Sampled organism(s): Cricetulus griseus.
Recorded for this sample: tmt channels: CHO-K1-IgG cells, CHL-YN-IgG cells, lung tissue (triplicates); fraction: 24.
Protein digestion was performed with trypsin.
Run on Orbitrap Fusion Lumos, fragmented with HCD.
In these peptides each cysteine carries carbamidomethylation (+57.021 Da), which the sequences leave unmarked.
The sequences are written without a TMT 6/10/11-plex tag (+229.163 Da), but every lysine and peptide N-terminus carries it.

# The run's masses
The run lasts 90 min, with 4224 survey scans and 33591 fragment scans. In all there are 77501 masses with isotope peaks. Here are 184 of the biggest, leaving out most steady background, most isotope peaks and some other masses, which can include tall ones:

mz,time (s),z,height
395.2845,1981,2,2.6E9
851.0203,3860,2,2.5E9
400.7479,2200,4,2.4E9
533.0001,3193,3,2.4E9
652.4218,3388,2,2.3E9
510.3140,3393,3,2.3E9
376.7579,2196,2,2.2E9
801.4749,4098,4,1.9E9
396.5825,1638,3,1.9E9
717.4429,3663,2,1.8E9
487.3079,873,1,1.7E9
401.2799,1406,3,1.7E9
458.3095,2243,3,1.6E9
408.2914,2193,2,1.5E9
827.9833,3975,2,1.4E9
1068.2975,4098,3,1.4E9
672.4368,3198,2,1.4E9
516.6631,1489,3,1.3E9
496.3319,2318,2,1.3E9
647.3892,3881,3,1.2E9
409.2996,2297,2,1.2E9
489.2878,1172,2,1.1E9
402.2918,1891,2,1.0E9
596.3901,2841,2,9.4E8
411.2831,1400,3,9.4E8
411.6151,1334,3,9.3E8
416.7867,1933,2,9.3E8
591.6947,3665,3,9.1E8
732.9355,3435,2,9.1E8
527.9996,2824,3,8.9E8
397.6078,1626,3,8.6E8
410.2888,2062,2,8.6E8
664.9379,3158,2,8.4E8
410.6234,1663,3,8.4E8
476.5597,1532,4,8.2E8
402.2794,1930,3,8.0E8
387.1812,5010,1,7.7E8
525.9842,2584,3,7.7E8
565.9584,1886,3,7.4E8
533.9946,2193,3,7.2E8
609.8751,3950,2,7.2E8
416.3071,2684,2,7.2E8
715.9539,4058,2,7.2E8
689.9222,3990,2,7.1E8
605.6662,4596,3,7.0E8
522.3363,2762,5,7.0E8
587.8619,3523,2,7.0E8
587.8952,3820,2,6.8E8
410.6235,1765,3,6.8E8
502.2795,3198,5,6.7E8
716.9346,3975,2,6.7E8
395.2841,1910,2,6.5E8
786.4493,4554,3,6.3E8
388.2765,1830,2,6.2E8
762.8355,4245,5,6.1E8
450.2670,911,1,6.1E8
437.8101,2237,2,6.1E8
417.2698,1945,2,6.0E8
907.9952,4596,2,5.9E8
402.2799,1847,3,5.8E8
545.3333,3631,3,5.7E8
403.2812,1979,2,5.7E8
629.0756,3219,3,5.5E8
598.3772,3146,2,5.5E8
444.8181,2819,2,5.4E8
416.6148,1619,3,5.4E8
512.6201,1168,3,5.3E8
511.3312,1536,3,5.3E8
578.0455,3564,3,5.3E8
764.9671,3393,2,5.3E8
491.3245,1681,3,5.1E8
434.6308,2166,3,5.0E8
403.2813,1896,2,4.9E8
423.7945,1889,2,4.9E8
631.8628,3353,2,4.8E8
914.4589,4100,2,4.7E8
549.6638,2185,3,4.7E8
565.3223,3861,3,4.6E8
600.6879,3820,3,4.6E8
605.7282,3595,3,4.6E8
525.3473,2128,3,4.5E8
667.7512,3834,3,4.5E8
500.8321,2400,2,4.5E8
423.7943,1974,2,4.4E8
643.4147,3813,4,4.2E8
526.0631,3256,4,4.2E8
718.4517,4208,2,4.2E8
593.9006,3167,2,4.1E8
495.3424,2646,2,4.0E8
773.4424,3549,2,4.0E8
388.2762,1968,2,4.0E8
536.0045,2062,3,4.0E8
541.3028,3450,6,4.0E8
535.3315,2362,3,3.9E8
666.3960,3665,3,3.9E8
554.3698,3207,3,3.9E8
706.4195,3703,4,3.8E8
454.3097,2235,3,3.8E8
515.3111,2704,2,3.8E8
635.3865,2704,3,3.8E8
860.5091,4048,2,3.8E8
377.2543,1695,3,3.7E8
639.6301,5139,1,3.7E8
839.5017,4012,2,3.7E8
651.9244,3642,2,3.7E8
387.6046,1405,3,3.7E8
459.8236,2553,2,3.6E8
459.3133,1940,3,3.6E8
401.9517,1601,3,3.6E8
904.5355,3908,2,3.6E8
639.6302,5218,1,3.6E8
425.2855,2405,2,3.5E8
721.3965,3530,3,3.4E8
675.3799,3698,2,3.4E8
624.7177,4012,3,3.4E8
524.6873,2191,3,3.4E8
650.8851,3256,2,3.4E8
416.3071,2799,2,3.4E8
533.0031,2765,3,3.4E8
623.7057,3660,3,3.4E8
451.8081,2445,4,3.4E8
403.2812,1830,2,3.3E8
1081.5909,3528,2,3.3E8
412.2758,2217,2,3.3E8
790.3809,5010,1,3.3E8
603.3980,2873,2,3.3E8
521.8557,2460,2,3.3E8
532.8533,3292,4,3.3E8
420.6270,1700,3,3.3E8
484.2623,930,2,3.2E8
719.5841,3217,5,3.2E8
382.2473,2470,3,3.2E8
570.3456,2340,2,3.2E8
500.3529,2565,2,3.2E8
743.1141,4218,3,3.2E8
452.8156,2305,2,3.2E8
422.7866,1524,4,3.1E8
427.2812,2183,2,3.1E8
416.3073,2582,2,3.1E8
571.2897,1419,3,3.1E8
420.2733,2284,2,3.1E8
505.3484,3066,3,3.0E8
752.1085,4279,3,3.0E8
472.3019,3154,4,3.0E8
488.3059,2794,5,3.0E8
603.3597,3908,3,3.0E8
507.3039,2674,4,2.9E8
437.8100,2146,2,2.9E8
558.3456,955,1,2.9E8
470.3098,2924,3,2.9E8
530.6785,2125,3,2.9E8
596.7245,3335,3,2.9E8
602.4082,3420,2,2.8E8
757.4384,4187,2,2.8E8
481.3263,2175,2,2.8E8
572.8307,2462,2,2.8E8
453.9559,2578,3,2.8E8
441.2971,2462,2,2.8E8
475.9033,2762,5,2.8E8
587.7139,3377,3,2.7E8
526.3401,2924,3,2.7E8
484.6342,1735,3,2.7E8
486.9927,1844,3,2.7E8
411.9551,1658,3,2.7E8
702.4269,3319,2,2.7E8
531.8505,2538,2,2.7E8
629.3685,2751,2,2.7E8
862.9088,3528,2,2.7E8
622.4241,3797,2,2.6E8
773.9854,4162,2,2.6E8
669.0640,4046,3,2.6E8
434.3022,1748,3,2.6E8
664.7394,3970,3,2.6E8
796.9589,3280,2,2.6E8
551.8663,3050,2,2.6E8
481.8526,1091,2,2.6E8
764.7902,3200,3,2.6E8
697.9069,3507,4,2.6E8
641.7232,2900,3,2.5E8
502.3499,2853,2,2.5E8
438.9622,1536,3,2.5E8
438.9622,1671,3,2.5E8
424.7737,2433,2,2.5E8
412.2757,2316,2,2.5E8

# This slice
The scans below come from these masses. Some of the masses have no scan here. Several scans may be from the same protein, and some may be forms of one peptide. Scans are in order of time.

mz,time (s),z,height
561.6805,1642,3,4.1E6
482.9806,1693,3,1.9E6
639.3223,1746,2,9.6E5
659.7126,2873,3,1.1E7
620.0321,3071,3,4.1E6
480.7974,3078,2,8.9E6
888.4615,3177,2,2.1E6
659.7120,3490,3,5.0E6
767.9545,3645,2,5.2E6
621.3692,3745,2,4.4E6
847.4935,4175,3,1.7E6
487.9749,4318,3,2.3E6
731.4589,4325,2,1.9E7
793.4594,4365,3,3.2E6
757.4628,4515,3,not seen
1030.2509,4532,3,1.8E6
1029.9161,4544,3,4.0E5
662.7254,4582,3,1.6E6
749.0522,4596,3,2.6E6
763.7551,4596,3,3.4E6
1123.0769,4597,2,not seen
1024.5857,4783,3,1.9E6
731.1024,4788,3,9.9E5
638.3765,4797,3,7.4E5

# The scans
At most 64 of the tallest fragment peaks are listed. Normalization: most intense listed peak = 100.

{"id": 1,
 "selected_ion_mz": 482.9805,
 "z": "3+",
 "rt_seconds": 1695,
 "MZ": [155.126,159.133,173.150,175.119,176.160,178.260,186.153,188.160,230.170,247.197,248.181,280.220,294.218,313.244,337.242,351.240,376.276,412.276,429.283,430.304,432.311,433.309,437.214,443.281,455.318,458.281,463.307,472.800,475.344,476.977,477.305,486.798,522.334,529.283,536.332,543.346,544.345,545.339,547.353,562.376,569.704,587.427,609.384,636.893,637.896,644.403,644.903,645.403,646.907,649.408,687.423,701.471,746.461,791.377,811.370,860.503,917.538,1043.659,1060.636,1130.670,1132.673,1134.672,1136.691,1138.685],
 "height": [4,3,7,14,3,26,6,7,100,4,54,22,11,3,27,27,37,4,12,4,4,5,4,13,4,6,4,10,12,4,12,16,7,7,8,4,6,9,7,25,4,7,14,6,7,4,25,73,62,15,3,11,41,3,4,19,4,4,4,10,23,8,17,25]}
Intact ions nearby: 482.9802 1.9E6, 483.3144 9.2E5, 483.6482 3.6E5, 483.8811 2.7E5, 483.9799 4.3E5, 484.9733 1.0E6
Ion assignments:
376.28 y1
475.34 y2
562.38 y3
649.41 y4
746.46 y5
860.50 y6
587.43 b1
294.22 b1^2
701.47 b2
351.24 b2^2
443.28 b4^2
486.80 b5^2
536.33 b6^2
476.98 parent-18^3
477.31 parent-17^3
230.17 whole tag
First choice: KNPSSVK [0.99]

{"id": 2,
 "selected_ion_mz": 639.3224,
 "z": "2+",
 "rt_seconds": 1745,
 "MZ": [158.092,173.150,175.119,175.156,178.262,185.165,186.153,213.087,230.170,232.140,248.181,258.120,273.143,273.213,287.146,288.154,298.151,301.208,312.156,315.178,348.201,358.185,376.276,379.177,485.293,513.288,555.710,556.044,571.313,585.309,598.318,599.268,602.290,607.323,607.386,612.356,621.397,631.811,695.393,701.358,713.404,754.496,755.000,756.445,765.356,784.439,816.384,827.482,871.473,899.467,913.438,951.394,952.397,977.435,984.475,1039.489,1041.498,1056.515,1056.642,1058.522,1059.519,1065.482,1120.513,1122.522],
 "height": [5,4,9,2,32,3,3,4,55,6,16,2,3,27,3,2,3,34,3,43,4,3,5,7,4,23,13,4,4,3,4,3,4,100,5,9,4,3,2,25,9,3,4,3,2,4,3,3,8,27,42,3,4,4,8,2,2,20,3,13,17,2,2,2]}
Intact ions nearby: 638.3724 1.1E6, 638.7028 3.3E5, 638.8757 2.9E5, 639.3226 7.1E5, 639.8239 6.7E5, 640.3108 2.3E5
Ion assignments:
175.12 y1
232.14 y2
379.18 y3
765.36 y7
977.44 y9
301.21 b1
513.29 b3
612.36 b4
713.40 b5
784.44 b6
899.47 b7
158.09 y1-17
315.18 y3-64
602.29 y6-64
701.36 y7-64
816.38 y8-64
913.44 y9-64
695.39 b5-18
273.21 a1
485.29 a3
756.45 a6
871.47 a7
607.32 parent-64^2
312.16 int PDV
599.27 int PDVTAD
230.17 whole tag
First choice: APDVTADM(+15.99)GR [0.99]

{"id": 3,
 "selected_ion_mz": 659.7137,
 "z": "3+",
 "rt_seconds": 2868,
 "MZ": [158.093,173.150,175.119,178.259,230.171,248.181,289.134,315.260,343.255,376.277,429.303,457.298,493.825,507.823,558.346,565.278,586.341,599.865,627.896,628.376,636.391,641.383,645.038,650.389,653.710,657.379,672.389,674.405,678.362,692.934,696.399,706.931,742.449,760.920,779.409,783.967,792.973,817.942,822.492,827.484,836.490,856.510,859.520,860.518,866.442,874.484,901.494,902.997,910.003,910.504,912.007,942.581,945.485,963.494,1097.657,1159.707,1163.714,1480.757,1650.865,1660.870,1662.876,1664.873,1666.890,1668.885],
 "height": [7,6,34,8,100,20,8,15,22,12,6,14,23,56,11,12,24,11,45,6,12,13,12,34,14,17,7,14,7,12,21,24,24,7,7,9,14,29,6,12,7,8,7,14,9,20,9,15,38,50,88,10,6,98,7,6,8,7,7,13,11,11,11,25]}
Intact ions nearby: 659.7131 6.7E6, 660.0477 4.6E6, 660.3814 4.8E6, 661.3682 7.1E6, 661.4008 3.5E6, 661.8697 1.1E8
Ion assignments:
175.12 y1
565.28 y5
678.36 y6
779.41 y7
866.44 y8
963.49 y9
696.40 y11^2
760.92 y12^2
817.94 y13^2
343.26 b1
457.30 b2
586.34 b3
657.38 b4
507.82 b5^2
599.87 b7^2
650.39 b8^2
706.93 b9^2
742.45 b10^2
792.97 b11^2
836.49 b12^2
158.09 y1-17
289.13 y2-17
945.49 y9-18
641.38 b8-18^2
783.97 b11-18^2
827.48 b12-18^2
315.26 a1
429.30 a2
558.35 a3
653.71 parent-18^3
672.39 int NEAK
230.17 whole tag
First choice: LNEAKPSTIATSMR [0.99]

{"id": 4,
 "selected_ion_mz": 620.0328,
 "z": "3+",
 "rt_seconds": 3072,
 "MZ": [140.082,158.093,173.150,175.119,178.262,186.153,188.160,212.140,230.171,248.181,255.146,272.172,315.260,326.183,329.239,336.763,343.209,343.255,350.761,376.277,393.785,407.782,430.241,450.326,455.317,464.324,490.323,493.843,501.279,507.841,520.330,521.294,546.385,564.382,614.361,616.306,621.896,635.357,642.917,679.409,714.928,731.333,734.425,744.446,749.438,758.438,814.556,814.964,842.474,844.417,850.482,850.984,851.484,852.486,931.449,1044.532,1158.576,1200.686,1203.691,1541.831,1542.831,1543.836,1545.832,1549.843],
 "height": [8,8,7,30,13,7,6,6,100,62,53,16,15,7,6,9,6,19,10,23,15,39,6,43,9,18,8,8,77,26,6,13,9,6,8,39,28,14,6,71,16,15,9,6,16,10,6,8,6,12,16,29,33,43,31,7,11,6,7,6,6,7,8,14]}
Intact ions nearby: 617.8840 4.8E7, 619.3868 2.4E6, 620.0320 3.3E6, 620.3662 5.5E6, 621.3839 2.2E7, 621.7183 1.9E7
Ion assignments:
175.12 y1
272.17 y2
343.21 y3
430.24 y4
501.28 y5
616.31 y6
731.33 y7
844.42 y8
931.45 y9
1044.53 y10
1158.58 y11
343.26 b1
350.76 b2^2
814.56 b3
407.78 b3^2
464.32 b4^2
507.84 b5^2
564.38 b6^2
621.90 b7^2
679.41 b8^2
714.93 b9^2
758.44 b10^2
158.09 y1-17
255.15 y2-17
326.18 y3-17
455.32 b4-18^2
749.44 b10-18^2
315.26 a1
614.36 parent-17^3
230.17 whole tag
First choice: LKNISLDDASAPR [0.99]

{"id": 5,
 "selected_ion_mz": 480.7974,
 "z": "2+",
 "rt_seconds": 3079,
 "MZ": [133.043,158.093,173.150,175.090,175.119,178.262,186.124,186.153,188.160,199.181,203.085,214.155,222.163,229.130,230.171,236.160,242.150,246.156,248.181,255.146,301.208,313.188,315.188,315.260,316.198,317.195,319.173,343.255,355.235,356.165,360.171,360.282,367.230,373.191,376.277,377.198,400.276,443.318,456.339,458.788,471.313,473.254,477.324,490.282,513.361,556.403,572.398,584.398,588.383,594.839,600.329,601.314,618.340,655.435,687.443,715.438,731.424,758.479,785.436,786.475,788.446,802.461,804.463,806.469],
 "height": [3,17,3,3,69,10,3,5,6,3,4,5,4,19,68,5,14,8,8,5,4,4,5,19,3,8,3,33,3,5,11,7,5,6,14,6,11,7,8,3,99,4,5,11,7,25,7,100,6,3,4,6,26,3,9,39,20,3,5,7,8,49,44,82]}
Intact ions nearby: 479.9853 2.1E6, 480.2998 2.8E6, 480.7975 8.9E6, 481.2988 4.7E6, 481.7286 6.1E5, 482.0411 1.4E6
Ion assignments:
175.12 y1
377.20 y3
490.28 y4
618.34 y6
343.26 b1
400.28 b2
471.31 b3
584.40 b4
655.44 b5
786.48 b6
158.09 y1-17
360.17 y3-17
473.25 y4-17
601.31 y6-17
315.26 a1
443.32 a3
556.40 a4
758.48 a6
175.09 int AM-28
203.09 int AM
242.15 int GAI
313.19 int GAIA
230.17 whole tag
First choice: LGAIAMR [0.98]

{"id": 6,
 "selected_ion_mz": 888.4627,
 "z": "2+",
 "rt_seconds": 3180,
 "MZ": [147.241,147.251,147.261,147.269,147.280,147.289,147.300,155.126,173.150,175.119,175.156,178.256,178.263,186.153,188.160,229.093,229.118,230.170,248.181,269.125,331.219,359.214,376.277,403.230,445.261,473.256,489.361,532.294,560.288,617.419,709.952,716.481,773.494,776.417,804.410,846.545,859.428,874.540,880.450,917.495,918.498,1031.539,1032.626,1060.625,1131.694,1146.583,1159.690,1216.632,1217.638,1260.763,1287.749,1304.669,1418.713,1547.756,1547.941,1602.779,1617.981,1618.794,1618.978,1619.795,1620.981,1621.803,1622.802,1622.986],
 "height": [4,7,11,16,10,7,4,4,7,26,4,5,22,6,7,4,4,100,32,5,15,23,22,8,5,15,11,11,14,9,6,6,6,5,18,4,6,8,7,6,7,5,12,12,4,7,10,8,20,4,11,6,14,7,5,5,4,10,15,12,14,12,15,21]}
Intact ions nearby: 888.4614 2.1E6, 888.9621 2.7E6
Ion assignments:
175.12 y1
403.23 y3
859.43 y7
1216.63 y10
359.21 b1
473.26 b2
560.29 b3
804.41 b5
917.50 b6
1031.54 b7
331.22 a1
445.26 a2
532.29 a3
776.42 a5
230.17 whole tag
First choice: ENSPFINNVEVER [0.99]
Another precursor seems to contribute: EKGTWVQLK [z=2] - y1 376.28, y2 489.36, y3 617.42, b3 773.49, b4 874.54, b5 1060.63, b6 1159.69, b7 1287.75

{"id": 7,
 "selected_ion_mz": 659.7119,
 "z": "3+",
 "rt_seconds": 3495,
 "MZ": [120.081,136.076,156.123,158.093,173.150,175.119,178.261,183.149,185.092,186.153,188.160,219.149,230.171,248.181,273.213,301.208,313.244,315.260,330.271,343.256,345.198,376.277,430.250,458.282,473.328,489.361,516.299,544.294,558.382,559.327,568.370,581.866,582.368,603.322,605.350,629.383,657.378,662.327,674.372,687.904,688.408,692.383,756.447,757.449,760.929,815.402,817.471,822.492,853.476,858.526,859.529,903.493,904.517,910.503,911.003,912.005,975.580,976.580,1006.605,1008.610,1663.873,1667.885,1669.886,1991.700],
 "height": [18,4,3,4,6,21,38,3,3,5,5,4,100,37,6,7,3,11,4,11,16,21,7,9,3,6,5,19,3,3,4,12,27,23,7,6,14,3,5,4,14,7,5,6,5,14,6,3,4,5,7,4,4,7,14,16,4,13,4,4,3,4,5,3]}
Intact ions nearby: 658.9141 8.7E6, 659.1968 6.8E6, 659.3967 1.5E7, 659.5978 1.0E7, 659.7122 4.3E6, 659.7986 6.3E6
Ion assignments:
175.12 y1
603.32 y5
815.40 y7
345.20 b1
458.28 b2
605.35 b3
692.38 b4
581.87 b6^2
687.90 b8^2
158.09 y1-17
674.37 b4-18
558.38 int SLK
120.08 F immonium
230.17 whole tag
First choice: DLFSLKPDQSNVR [0.99]
Another precursor seems to contribute: AENLVFVQTDKPIYKPGQTVK [z=5] - y1 376.28, b2 430.25, b3 544.29, b4 657.38, b5 756.45, y6 858.53

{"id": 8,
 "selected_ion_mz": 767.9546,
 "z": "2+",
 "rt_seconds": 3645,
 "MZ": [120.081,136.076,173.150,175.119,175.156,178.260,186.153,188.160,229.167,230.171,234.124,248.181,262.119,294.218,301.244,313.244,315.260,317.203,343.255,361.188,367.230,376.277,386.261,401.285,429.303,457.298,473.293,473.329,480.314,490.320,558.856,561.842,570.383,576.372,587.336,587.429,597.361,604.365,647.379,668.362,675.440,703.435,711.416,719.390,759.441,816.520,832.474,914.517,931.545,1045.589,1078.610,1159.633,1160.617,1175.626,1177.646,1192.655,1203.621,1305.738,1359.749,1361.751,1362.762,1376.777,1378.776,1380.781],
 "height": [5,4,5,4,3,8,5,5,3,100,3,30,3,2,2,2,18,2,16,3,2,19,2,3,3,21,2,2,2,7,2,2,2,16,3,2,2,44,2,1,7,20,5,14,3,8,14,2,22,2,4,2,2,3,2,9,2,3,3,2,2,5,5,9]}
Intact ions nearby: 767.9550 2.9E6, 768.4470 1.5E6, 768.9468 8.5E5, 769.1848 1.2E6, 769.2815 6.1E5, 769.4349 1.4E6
Ion assignments:
376.28 y1
490.32 y2
719.39 y4
832.47 y5
1078.61 y7
1192.66 y8
343.26 b1
457.30 b2
604.37 b3
703.44 b4
816.52 b5
931.55 b6
1045.59 b7
1159.63 b8
473.29 y2-17
1175.63 y8-17
587.34 b3-17
914.52 b6-17
315.26 a1
429.30 a2
576.37 a3
675.44 a4
759.44 parent-17^2
234.12 int NF-28
262.12 int NF
361.19 int NFV
120.08 F immonium
230.17 whole tag
First choice: INFVIDNNK [0.99]

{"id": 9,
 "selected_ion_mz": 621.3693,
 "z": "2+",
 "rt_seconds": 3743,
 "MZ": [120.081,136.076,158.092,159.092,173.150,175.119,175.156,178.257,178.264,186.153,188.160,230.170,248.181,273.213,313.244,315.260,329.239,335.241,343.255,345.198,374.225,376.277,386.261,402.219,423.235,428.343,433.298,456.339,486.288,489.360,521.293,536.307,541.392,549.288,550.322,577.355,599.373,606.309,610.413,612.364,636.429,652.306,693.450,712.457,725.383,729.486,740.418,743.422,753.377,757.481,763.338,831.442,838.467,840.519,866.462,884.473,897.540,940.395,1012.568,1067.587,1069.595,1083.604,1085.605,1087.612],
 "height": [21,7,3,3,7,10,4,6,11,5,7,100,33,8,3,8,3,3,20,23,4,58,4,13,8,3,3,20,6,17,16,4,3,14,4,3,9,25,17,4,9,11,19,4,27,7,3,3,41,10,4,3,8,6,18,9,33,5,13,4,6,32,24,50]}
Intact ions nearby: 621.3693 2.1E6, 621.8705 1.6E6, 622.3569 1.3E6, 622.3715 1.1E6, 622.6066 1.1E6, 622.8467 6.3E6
Ion assignments:
376.28 y1
489.36 y2
636.43 y3
693.45 y4
840.52 y5
897.54 y6
345.20 b1
402.22 b2
549.29 b3
606.31 b4
753.38 b5
866.46 b6
374.23 a2
521.29 a3
725.38 a5
838.47 a6
612.36 parent-18^2
120.08 F immonium
230.17 whole tag
First choice: DGFGFIK [0.99]

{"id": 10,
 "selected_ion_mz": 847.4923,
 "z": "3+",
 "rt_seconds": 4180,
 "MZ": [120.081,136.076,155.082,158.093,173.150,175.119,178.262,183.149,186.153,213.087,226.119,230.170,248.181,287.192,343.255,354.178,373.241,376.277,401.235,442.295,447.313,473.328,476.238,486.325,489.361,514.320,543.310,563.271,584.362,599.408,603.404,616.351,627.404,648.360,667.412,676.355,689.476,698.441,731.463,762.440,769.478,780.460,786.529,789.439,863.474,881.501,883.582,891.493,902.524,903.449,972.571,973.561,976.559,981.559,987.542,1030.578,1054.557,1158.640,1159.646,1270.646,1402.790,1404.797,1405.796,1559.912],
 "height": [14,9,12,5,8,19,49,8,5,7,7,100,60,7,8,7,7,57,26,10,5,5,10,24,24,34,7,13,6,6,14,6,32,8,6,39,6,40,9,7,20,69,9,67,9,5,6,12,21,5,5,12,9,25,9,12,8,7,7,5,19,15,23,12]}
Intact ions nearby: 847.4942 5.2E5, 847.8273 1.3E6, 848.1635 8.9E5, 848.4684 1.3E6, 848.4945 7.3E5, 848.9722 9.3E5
Ion assignments:
175.12 y1
863.47 y7
976.56 y8
667.41 y9^2
1559.91 y11
780.46 y11^2
287.19 b1
401.24 b2
514.32 b3
627.40 b4
698.44 b5
769.48 b6
981.56 b8
158.09 y1-17
373.24 a2
486.33 a3
599.41 a4
584.36 int PEK
972.57 int PEKLFQ
120.08 F immonium
230.17 whole tag
First choice: GNIIAAPDPEKLFQLTQAR [0.99]
Another precursor seems to contribute: MDSLLIAGQINTYCQNIK [z=3] - y1 376.28, b2 476.24, y2 489.36, b3 563.27, y3 603.40, b4 676.36, y4 731.46, b5 789.44, y5 891.49, b6 902.52, b7 973.56, b8 1030.58, y6 1054.56, b9 1158.64

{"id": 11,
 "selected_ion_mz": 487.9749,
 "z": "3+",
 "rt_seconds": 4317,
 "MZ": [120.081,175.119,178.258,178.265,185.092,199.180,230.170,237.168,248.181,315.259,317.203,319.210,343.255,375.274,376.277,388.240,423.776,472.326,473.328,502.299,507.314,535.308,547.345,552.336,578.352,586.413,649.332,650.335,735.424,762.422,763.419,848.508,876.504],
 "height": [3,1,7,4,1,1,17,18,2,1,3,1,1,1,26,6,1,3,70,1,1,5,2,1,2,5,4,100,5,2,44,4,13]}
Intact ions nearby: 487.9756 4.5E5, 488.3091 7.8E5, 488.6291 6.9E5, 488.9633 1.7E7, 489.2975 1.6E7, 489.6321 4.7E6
Ion assignments:
376.28 y1
473.33 y2
237.17 y2^2
586.41 y3
317.20 b1
388.24 b2
535.31 b3
650.34 b4
763.42 b5
876.50 b6
507.31 a3
735.42 a5
848.51 a6
120.08 F immonium
230.17 whole tag
First choice: SAFDLLLPK [0.99]

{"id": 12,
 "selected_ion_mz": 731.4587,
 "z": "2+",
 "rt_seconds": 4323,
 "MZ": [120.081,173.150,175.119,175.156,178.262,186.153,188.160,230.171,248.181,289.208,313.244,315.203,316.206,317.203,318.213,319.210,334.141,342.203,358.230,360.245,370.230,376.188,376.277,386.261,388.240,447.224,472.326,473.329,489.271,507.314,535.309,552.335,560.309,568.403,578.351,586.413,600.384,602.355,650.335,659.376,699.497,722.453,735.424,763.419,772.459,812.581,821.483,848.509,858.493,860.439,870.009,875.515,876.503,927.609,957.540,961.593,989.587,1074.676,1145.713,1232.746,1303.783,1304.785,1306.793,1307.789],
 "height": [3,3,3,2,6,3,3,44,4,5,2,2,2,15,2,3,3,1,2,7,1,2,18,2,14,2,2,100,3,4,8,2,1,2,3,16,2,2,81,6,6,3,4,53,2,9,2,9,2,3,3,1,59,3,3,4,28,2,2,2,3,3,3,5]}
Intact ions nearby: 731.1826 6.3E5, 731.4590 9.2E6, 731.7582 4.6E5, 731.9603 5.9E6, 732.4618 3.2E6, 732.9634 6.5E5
Same neutral mass as scan 11, at another charge and at about the same time. The peaks in common include that scan's b2, b3, b4, b5, b6, y1, y2 and y3.
Ion assignments:
376.28 y1
473.33 y2
586.41 y3
699.50 y4
812.58 y5
927.61 y6
1074.68 y7
1145.71 y8
317.20 b1
388.24 b2
535.31 b3
650.34 b4
763.42 b5
876.50 b6
989.59 b7
568.40 y3-18
370.23 b2-18
858.49 b6-18
289.21 a1
360.25 a2
507.31 a3
735.42 a5
848.51 a6
961.59 a7
722.45 parent-18^2
334.14 int AFD
342.20 int DLL
376.19 int FDL
447.22 int AFDL
489.27 int FDLL
120.08 F immonium
230.17 whole tag
First choice: SAFDLLLPK [0.99]

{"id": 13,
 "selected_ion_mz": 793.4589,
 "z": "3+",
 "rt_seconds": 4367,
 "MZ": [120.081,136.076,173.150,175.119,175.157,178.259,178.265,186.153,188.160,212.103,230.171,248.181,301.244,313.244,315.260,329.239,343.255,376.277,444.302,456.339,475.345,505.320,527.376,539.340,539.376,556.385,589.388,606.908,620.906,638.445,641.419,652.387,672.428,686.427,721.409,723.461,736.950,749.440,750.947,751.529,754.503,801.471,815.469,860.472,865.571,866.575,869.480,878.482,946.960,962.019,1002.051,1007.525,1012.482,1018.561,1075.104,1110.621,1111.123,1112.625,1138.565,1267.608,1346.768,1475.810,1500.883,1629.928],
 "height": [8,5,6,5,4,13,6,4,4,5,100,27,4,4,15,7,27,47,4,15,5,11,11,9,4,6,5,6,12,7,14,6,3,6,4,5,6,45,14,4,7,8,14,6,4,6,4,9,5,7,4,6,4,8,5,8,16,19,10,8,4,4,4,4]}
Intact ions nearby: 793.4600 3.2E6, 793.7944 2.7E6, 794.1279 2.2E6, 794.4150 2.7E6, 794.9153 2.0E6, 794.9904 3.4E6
Ion assignments:
376.28 y1
505.32 y2
652.39 y3
749.44 y4
878.48 y5
1007.53 y6
1138.57 y7
1267.61 y8
869.48 y10^2
962.02 y12^2
1018.56 y13^2
343.26 b1
456.34 b2
527.38 b3
641.42 b4
754.50 b5
556.39 b6^2
620.91 b7^2
686.43 b8^2
1500.88 b9
750.95 b9^2
1629.93 b10
815.47 b10^2
1002.05 b13^2
860.47 y5-18
315.26 a1
120.08 F immonium
230.17 whole tag
First choice: LLANLKEMEEPFEK [0.99]

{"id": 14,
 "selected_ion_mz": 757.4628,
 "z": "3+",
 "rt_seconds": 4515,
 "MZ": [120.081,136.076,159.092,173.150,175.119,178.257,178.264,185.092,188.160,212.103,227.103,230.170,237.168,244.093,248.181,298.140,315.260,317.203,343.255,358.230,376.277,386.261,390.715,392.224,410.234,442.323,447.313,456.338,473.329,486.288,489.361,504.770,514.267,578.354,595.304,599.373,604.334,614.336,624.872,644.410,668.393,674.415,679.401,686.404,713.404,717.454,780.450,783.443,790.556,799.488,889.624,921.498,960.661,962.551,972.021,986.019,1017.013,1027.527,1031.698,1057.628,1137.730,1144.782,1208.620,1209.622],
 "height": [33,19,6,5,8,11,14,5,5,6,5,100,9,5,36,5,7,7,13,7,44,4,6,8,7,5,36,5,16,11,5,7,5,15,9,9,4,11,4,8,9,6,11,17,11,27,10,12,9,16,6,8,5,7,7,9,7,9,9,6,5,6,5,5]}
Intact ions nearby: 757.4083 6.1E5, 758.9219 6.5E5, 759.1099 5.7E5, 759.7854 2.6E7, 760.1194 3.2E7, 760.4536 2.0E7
Ion assignments:
376.28 y1
790.56 y3
889.62 y4
960.66 y5
1031.70 y6
1144.78 y7
317.20 b1
614.34 b4
713.40 b5
1027.53 b8
386.26 a2
230.17 whole tag
First choice: SPAEVAQDVLAAVGKK [0.99]

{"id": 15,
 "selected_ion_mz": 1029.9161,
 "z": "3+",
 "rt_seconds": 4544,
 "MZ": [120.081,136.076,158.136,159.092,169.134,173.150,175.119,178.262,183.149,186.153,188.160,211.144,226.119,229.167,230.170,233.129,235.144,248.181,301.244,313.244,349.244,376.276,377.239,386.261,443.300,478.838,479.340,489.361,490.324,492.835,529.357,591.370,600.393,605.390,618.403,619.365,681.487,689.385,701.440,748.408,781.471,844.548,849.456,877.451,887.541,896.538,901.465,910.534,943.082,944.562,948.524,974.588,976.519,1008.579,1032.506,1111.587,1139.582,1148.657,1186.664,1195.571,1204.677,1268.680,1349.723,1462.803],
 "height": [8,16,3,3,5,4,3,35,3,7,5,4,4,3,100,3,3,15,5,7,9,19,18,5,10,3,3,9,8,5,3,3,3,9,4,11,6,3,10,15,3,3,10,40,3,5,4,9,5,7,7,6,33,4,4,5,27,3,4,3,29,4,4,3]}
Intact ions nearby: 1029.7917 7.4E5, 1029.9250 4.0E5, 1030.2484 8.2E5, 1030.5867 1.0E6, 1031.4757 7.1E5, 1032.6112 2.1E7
Ion assignments:
376.28 y1
489.36 y2
618.40 y3
1268.68 y9
377.24 b1
490.32 b2
619.37 b3
748.41 b4
877.45 b5
976.52 b6
1139.58 b7
1349.72 b9
1462.80 b10
910.53 b11^2
600.39 y3-18
701.44 y4-64
887.54 y6-64
944.56 y7-64
1204.68 y9-64
349.24 a1
591.37 a3
849.46 a5
948.52 a6
1111.59 a7
1008.58 parent-64^3
681.49 int PLLK
120.08 F immonium
136.08 Y immonium
230.17 whole tag
First choice: FLEEEVYPLLKPYGSVM(+15.99)ELK [0.99]

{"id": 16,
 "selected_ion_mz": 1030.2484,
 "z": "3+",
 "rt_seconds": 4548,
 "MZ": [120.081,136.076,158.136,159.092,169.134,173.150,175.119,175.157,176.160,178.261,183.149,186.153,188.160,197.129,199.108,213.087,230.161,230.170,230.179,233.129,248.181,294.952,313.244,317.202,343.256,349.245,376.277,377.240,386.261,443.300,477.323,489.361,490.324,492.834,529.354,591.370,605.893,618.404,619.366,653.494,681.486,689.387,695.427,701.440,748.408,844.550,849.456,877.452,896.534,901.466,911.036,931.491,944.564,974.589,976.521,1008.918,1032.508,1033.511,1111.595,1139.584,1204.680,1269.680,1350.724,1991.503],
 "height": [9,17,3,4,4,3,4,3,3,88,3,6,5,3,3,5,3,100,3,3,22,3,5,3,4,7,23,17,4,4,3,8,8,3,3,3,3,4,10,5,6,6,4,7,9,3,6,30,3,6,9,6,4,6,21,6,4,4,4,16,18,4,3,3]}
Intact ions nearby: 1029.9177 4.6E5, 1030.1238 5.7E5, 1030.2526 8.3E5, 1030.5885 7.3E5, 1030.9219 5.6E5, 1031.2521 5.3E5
Ion assignments:
376.28 y1
489.36 y2
618.40 y3
377.24 b1
490.32 b2
619.37 b3
748.41 b4
877.45 b5
976.52 b6
1139.58 b7
701.44 y4-64
944.56 y7-64
1204.68 y9-64
349.25 a1
591.37 a3
849.46 a5
1111.60 a7
681.49 int PLLK
120.08 F immonium
136.08 Y immonium
230.17 whole tag
First choice: FLEEEVYPLLKPYGSVM(+15.99)ELK via the M+1 peak [0.85]; or FLEEEVYP(+15.99)LLKPYGSVMELK via the M+1 peak [0.05]; or FLEEEVYPLLKP(+15.99)YGSVMELK via the M+1 peak [0.05]
The peaks do not settle the modification site.

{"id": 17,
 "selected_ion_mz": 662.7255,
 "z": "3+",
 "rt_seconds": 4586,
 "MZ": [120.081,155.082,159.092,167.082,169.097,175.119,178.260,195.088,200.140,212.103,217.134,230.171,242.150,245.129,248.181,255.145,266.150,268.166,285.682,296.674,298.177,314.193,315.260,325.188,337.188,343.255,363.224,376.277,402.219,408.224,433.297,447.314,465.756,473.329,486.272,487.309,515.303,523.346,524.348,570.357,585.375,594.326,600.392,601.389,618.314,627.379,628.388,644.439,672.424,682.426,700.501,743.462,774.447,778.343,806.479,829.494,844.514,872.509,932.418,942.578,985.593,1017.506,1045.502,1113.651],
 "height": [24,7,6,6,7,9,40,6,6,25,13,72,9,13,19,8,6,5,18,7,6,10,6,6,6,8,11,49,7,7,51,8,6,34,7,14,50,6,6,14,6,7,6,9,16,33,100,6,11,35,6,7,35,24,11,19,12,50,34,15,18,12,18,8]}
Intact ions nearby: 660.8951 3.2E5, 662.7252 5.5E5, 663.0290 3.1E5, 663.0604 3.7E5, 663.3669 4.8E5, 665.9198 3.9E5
Ion assignments:
376.28 y1
433.30 y2
570.36 y3
285.68 y3^2
627.38 y4
314.19 y4^2
774.45 y5
402.22 b2
515.30 b3
628.39 b4
872.51 b6
985.59 b7
1113.65 b8
487.31 a3
600.39 a4
844.51 a6
195.09 int GH
217.13 int PF-28
242.15 int LQ
245.13 int PF
486.27 int PFLQ
120.08 F immonium
230.17 whole tag
First choice: DGIIPFLQVFGHGK [0.99]

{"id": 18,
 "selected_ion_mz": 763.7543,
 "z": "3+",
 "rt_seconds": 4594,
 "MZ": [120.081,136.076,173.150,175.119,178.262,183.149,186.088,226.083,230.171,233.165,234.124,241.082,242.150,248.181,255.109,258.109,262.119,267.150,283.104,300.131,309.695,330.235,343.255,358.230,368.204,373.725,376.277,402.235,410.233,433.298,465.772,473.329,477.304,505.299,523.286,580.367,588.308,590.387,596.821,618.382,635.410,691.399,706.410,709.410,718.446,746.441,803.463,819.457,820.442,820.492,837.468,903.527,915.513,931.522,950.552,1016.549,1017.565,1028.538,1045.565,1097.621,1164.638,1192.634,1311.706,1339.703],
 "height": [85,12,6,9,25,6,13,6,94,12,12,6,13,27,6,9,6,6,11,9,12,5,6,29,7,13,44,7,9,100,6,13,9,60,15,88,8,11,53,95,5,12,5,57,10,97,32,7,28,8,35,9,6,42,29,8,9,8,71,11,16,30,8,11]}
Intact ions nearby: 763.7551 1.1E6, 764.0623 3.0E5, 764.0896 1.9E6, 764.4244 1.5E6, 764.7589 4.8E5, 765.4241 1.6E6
Ion assignments:
376.28 y1
433.30 y2
580.37 y3
709.41 y4
837.47 y5
950.55 y6
1097.62 y7
358.23 b1
505.30 b2
618.38 b3
746.44 b4
803.46 b5
931.52 b6
1045.57 b7
1192.63 b8
1339.70 b9
691.40 y4-18
819.46 y5-18
820.44 y5-17
410.23 y5-18^2
1028.54 b7-17
330.24 a1
477.30 a2
590.39 a3
718.45 a4
903.53 a6
1017.57 a7
1164.64 a8
1311.71 a9
186.09 int QG
234.12 int NF-28
242.15 int LQ
258.11 int QE
262.12 int NF
300.13 int GQN
120.08 F immonium
230.17 whole tag
First choice: QFLQGQNFFLQEFGK [0.99]

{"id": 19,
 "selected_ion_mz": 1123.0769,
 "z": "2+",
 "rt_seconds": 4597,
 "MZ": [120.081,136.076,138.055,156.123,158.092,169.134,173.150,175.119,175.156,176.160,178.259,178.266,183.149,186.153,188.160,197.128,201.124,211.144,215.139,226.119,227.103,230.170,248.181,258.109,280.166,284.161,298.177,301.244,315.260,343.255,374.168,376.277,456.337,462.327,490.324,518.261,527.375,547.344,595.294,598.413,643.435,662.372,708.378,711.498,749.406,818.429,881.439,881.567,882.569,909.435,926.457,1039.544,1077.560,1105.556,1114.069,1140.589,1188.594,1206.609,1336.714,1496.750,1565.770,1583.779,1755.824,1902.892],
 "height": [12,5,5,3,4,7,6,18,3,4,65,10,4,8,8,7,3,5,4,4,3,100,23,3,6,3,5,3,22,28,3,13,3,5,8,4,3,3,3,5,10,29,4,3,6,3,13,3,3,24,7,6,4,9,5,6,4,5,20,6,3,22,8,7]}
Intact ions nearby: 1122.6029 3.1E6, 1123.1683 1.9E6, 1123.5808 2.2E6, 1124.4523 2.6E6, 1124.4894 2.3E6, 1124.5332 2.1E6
Ion assignments:
175.12 y1
926.46 y8
1039.54 y9
1140.59 y10
1336.71 y12
1496.75 y13
1583.78 y14
1755.82 y16
1902.89 y17
343.26 b1
490.32 b2
547.34 b3
662.37 b4
749.41 b5
909.44 b6
1105.56 b8
1206.61 b9
158.09 y1-17
374.17 y3-17
1565.77 y14-18
1188.59 b9-18
315.26 a1
462.33 a2
881.44 a6
1077.56 a8
1114.07 parent-18^2
169.13 int PV-28
197.13 int PV
201.12 int VT
215.14 int TL
280.17 int PVT-18
298.18 int PVT
120.08 F immonium
230.17 whole tag
First choice: LFGDSCPVTLSSFLTSER [0.99]

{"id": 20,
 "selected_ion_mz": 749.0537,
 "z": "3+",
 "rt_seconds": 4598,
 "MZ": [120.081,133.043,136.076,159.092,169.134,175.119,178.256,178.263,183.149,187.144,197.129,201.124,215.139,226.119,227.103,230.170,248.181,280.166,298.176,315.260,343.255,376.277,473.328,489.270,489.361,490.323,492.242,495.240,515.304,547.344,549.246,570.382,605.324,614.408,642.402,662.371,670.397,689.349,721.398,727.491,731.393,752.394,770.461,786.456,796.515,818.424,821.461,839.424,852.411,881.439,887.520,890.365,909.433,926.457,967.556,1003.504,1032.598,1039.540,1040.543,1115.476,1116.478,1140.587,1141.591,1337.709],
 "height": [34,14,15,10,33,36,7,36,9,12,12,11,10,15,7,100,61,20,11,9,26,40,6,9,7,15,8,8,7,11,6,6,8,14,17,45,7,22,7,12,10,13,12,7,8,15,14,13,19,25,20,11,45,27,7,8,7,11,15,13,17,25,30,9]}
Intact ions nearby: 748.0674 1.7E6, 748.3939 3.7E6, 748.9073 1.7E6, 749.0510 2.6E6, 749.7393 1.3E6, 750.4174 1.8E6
Same neutral mass as scan 19, in a different charge state and at about the same time. The peaks in common include scan 19's b2, b3, b4, b6, y1, y8, y9 and y10.
Ion assignments:
175.12 y1
492.24 y4
605.32 y5
752.39 y6
839.42 y7
926.46 y8
1039.54 y9
1140.59 y10
343.26 b1
490.32 b2
547.34 b3
662.37 b4
909.43 b6
731.39 b5-18
315.26 a1
881.44 a6
280.17 int PVT-18
298.18 int PVT
120.08 F immonium
133.04 C(cam) immonium
230.17 whole tag
1040.54 y9 iso1
1141.59 y10 iso1
First choice: LFGDSCPVTLSSFLTSER [0.99]

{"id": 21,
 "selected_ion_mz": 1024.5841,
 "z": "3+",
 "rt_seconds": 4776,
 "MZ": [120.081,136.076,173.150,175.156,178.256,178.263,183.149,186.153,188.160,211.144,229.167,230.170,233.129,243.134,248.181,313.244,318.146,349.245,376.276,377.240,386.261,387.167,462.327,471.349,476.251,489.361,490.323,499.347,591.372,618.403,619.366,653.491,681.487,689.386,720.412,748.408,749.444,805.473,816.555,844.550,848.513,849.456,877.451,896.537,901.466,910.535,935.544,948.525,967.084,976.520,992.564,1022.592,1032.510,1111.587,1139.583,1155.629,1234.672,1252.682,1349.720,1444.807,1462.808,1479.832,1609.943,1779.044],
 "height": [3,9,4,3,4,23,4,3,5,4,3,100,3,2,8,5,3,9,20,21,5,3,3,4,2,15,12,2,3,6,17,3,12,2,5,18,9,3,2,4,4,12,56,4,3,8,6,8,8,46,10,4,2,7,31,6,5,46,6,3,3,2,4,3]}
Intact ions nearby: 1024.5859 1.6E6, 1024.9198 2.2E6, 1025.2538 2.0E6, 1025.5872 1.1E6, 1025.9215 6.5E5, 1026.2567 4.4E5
Against scan 15, the neutral mass is about 16.00 Da lighter. The peaks in common include scan 15's b6, b7, b9, b10, b11^2, y1, y2 and y3. Shifted by that mass: scan 15's y9 to 1252.68.
Ion assignments:
376.28 y1
489.36 y2
618.40 y3
749.44 y4
848.51 y5
935.54 y6
992.56 y7
1155.63 y8
1252.68 y9
1609.94 y10
805.47 y10^2
967.08 y13^2
377.24 b1
490.32 b2
619.37 b3
748.41 b4
877.45 b5
976.52 b6
1139.58 b7
1349.72 b9
1462.81 b10
910.54 b11^2
471.35 y2-18
1234.67 y9-18
349.25 a1
462.33 a2
591.37 a3
720.41 a4
849.46 a5
948.53 a6
1111.59 a7
183.15 int PL-28
211.14 int PL
243.13 int LE
318.15 int PYG
681.49 int PLLK
120.08 F immonium
136.08 Y immonium
230.17 whole tag
First choice: FLEEEVYPLLKPYGSVMELK [0.99]

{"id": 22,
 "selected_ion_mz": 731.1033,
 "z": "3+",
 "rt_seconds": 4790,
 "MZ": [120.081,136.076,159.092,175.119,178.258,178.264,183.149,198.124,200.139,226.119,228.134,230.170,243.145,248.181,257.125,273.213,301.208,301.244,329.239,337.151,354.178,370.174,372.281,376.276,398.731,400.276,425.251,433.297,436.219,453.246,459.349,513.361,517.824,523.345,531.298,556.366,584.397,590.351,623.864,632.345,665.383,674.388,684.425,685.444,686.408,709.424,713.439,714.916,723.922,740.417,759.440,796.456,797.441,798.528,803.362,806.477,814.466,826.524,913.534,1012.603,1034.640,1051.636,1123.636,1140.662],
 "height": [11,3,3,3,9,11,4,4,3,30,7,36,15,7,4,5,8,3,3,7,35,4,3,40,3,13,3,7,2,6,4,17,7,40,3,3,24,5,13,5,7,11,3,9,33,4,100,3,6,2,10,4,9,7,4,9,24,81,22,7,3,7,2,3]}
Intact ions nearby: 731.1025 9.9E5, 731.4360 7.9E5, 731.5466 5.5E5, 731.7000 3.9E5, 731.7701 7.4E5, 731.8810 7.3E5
Ion assignments:
376.28 y1
523.35 y2
686.41 y3
814.47 y4
913.53 y5
1012.60 y6
1140.66 y7
301.21 b1
400.28 b2
513.36 b3
584.40 b4
713.44 b5
826.52 b6
1051.64 b8
796.46 y4-18
797.44 y4-17
1123.64 y7-17
273.21 a1
372.28 a2
685.44 a5
798.53 a6
198.12 int PQ-28
200.14 int QV-28
226.12 int PQ
228.13 int QV
257.13 int QQ
354.18 int PQQ
453.25 int PQQV
120.08 F immonium
136.08 Y immonium
230.17 whole tag
First choice: AVLAELPQQVVQYFK [0.99]

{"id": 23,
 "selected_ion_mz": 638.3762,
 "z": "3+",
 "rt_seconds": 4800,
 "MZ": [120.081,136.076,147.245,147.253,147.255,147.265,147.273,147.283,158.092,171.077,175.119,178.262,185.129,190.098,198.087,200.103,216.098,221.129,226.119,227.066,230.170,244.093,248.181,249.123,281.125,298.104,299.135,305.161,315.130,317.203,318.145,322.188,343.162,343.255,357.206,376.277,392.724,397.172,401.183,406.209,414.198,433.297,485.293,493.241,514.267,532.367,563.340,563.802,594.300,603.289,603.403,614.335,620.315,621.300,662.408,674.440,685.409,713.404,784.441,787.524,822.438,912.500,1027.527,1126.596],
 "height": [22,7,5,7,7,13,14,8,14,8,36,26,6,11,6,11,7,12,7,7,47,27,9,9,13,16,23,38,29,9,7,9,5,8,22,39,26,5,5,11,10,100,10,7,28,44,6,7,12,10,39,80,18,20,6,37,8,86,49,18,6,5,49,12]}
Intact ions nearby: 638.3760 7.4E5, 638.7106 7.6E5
Compared with scan 14, this peptide measures about 357.26 Da lighter. Recurring here: scan 14's b1, b4, b5, b8 and y1. Moved by the same mass: scan 14's y3 to 433.30 (y2 here), y4 to 532.37 (y3 here), y5 to 603.40 (y4 here), y6 to 674.44 (y5 here), y7 to 787.52 (y6 here).
Ion assignments:
376.28 y1
433.30 y2
532.37 y3
603.40 y4
674.44 y5
787.52 y6
317.20 b1
485.29 b3
614.34 b4
713.40 b5
784.44 b6
912.50 b7
1027.53 b8
1126.60 b9
685.41 a5
185.13 int LA
200.10 int AQ
216.10 int QD-28
244.09 int QD
315.13 int AQD
343.16 int QDV
414.20 int VAQD
230.17 whole tag
First choice: SPAEVAQDVLAAVGK [0.99]

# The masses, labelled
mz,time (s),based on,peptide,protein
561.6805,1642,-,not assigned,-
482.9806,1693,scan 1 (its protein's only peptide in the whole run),KNPSSVK,Protein VAC14 homolog (G3HAF8) (rests on one peptide)
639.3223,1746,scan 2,APDVTADM(+15.99)GR,alpha-mannosidase (G3H0F1)
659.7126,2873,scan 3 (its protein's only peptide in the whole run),LNEAKPSTIATSMR,Eif6 (rests on one peptide)
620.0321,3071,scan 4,LKNISLDDASAPR,Csde1
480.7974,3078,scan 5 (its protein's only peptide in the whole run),LGAIAMR,Uncharacterized protein (G3H145) (rests on one peptide)
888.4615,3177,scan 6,ENSPFINNVEVER,Slc12a7
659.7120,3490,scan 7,DLFSLKPDQSNVR,Slc12a7
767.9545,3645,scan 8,INFVIDNNK,Csde1
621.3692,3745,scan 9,DGFGFIK,Csde1
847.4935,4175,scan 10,GNIIAAPDPEKLFQLTQAR,alpha-mannosidase (G3H0F1)
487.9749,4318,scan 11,SAFDLLLPK,ADSL
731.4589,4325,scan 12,SAFDLLLPK,ADSL
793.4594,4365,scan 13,LLANLKEMEEPFEK,ADSL
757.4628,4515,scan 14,SPAEVAQDVLAAVGKK,Dhrs7b
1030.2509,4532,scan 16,FLEEEVYPLLKPYGSVM(+15.99)ELK via the M+1 peak (site uncertain),ADSL
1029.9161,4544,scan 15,FLEEEVYPLLKPYGSVM(+15.99)ELK,ADSL
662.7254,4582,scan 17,DGIIPFLQVFGHGK,Slc12a7
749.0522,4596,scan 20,LFGDSCPVTLSSFLTSER,alpha-mannosidase (G3H0F1)
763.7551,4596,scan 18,QFLQGQNFFLQEFGK,alpha-mannosidase (G3H0F1)
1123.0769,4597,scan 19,LFGDSCPVTLSSFLTSER,alpha-mannosidase (G3H0F1)
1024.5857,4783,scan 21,FLEEEVYPLLKPYGSVMELK,ADSL
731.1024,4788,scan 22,AVLAELPQQVVQYFK,a variant or close relative of Cpne3
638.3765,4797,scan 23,SPAEVAQDVLAAVGK,Dhrs7b

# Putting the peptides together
- Scans 2, 10, 18, 19 and 20: 4 peptides of alpha-mannosidase (I79_003606, G3H0F1). These scans cover residues 62-79, 185-203, 375-389 and 918-927 of its 1093 residues.
- Scans 4, 8 and 9: 3 peptides of Cold shock domain-containing protein E1 (Csde1, A0A8C2MFU6). These scans cover residues 158-166, 358-364 and 757-769 of its 798 residues.
- Scans 6, 7 and 17: 3 peptides of Solute carrier family 12 member 7 isoform X3 (Slc12a7, A0A8C2M7G0). These scans cover residues 48-60, 536-549 and 1003-1015 of its 1083 residues.
- Scans 11, 12, 13, 15, 16 and 21: 3 peptides of Adenylosuccinate lyase (ADSL, D0UZH8). These scans cover residues 126-134, 271-284 and 460-479 of its 484 residues.
- Scans 14 and 23: 2 peptides of Dehydrogenase/reductase SDR family member 7B (Dhrs7b, A0A8C2QP69). These scans cover residues 268-283 of its 325 residues.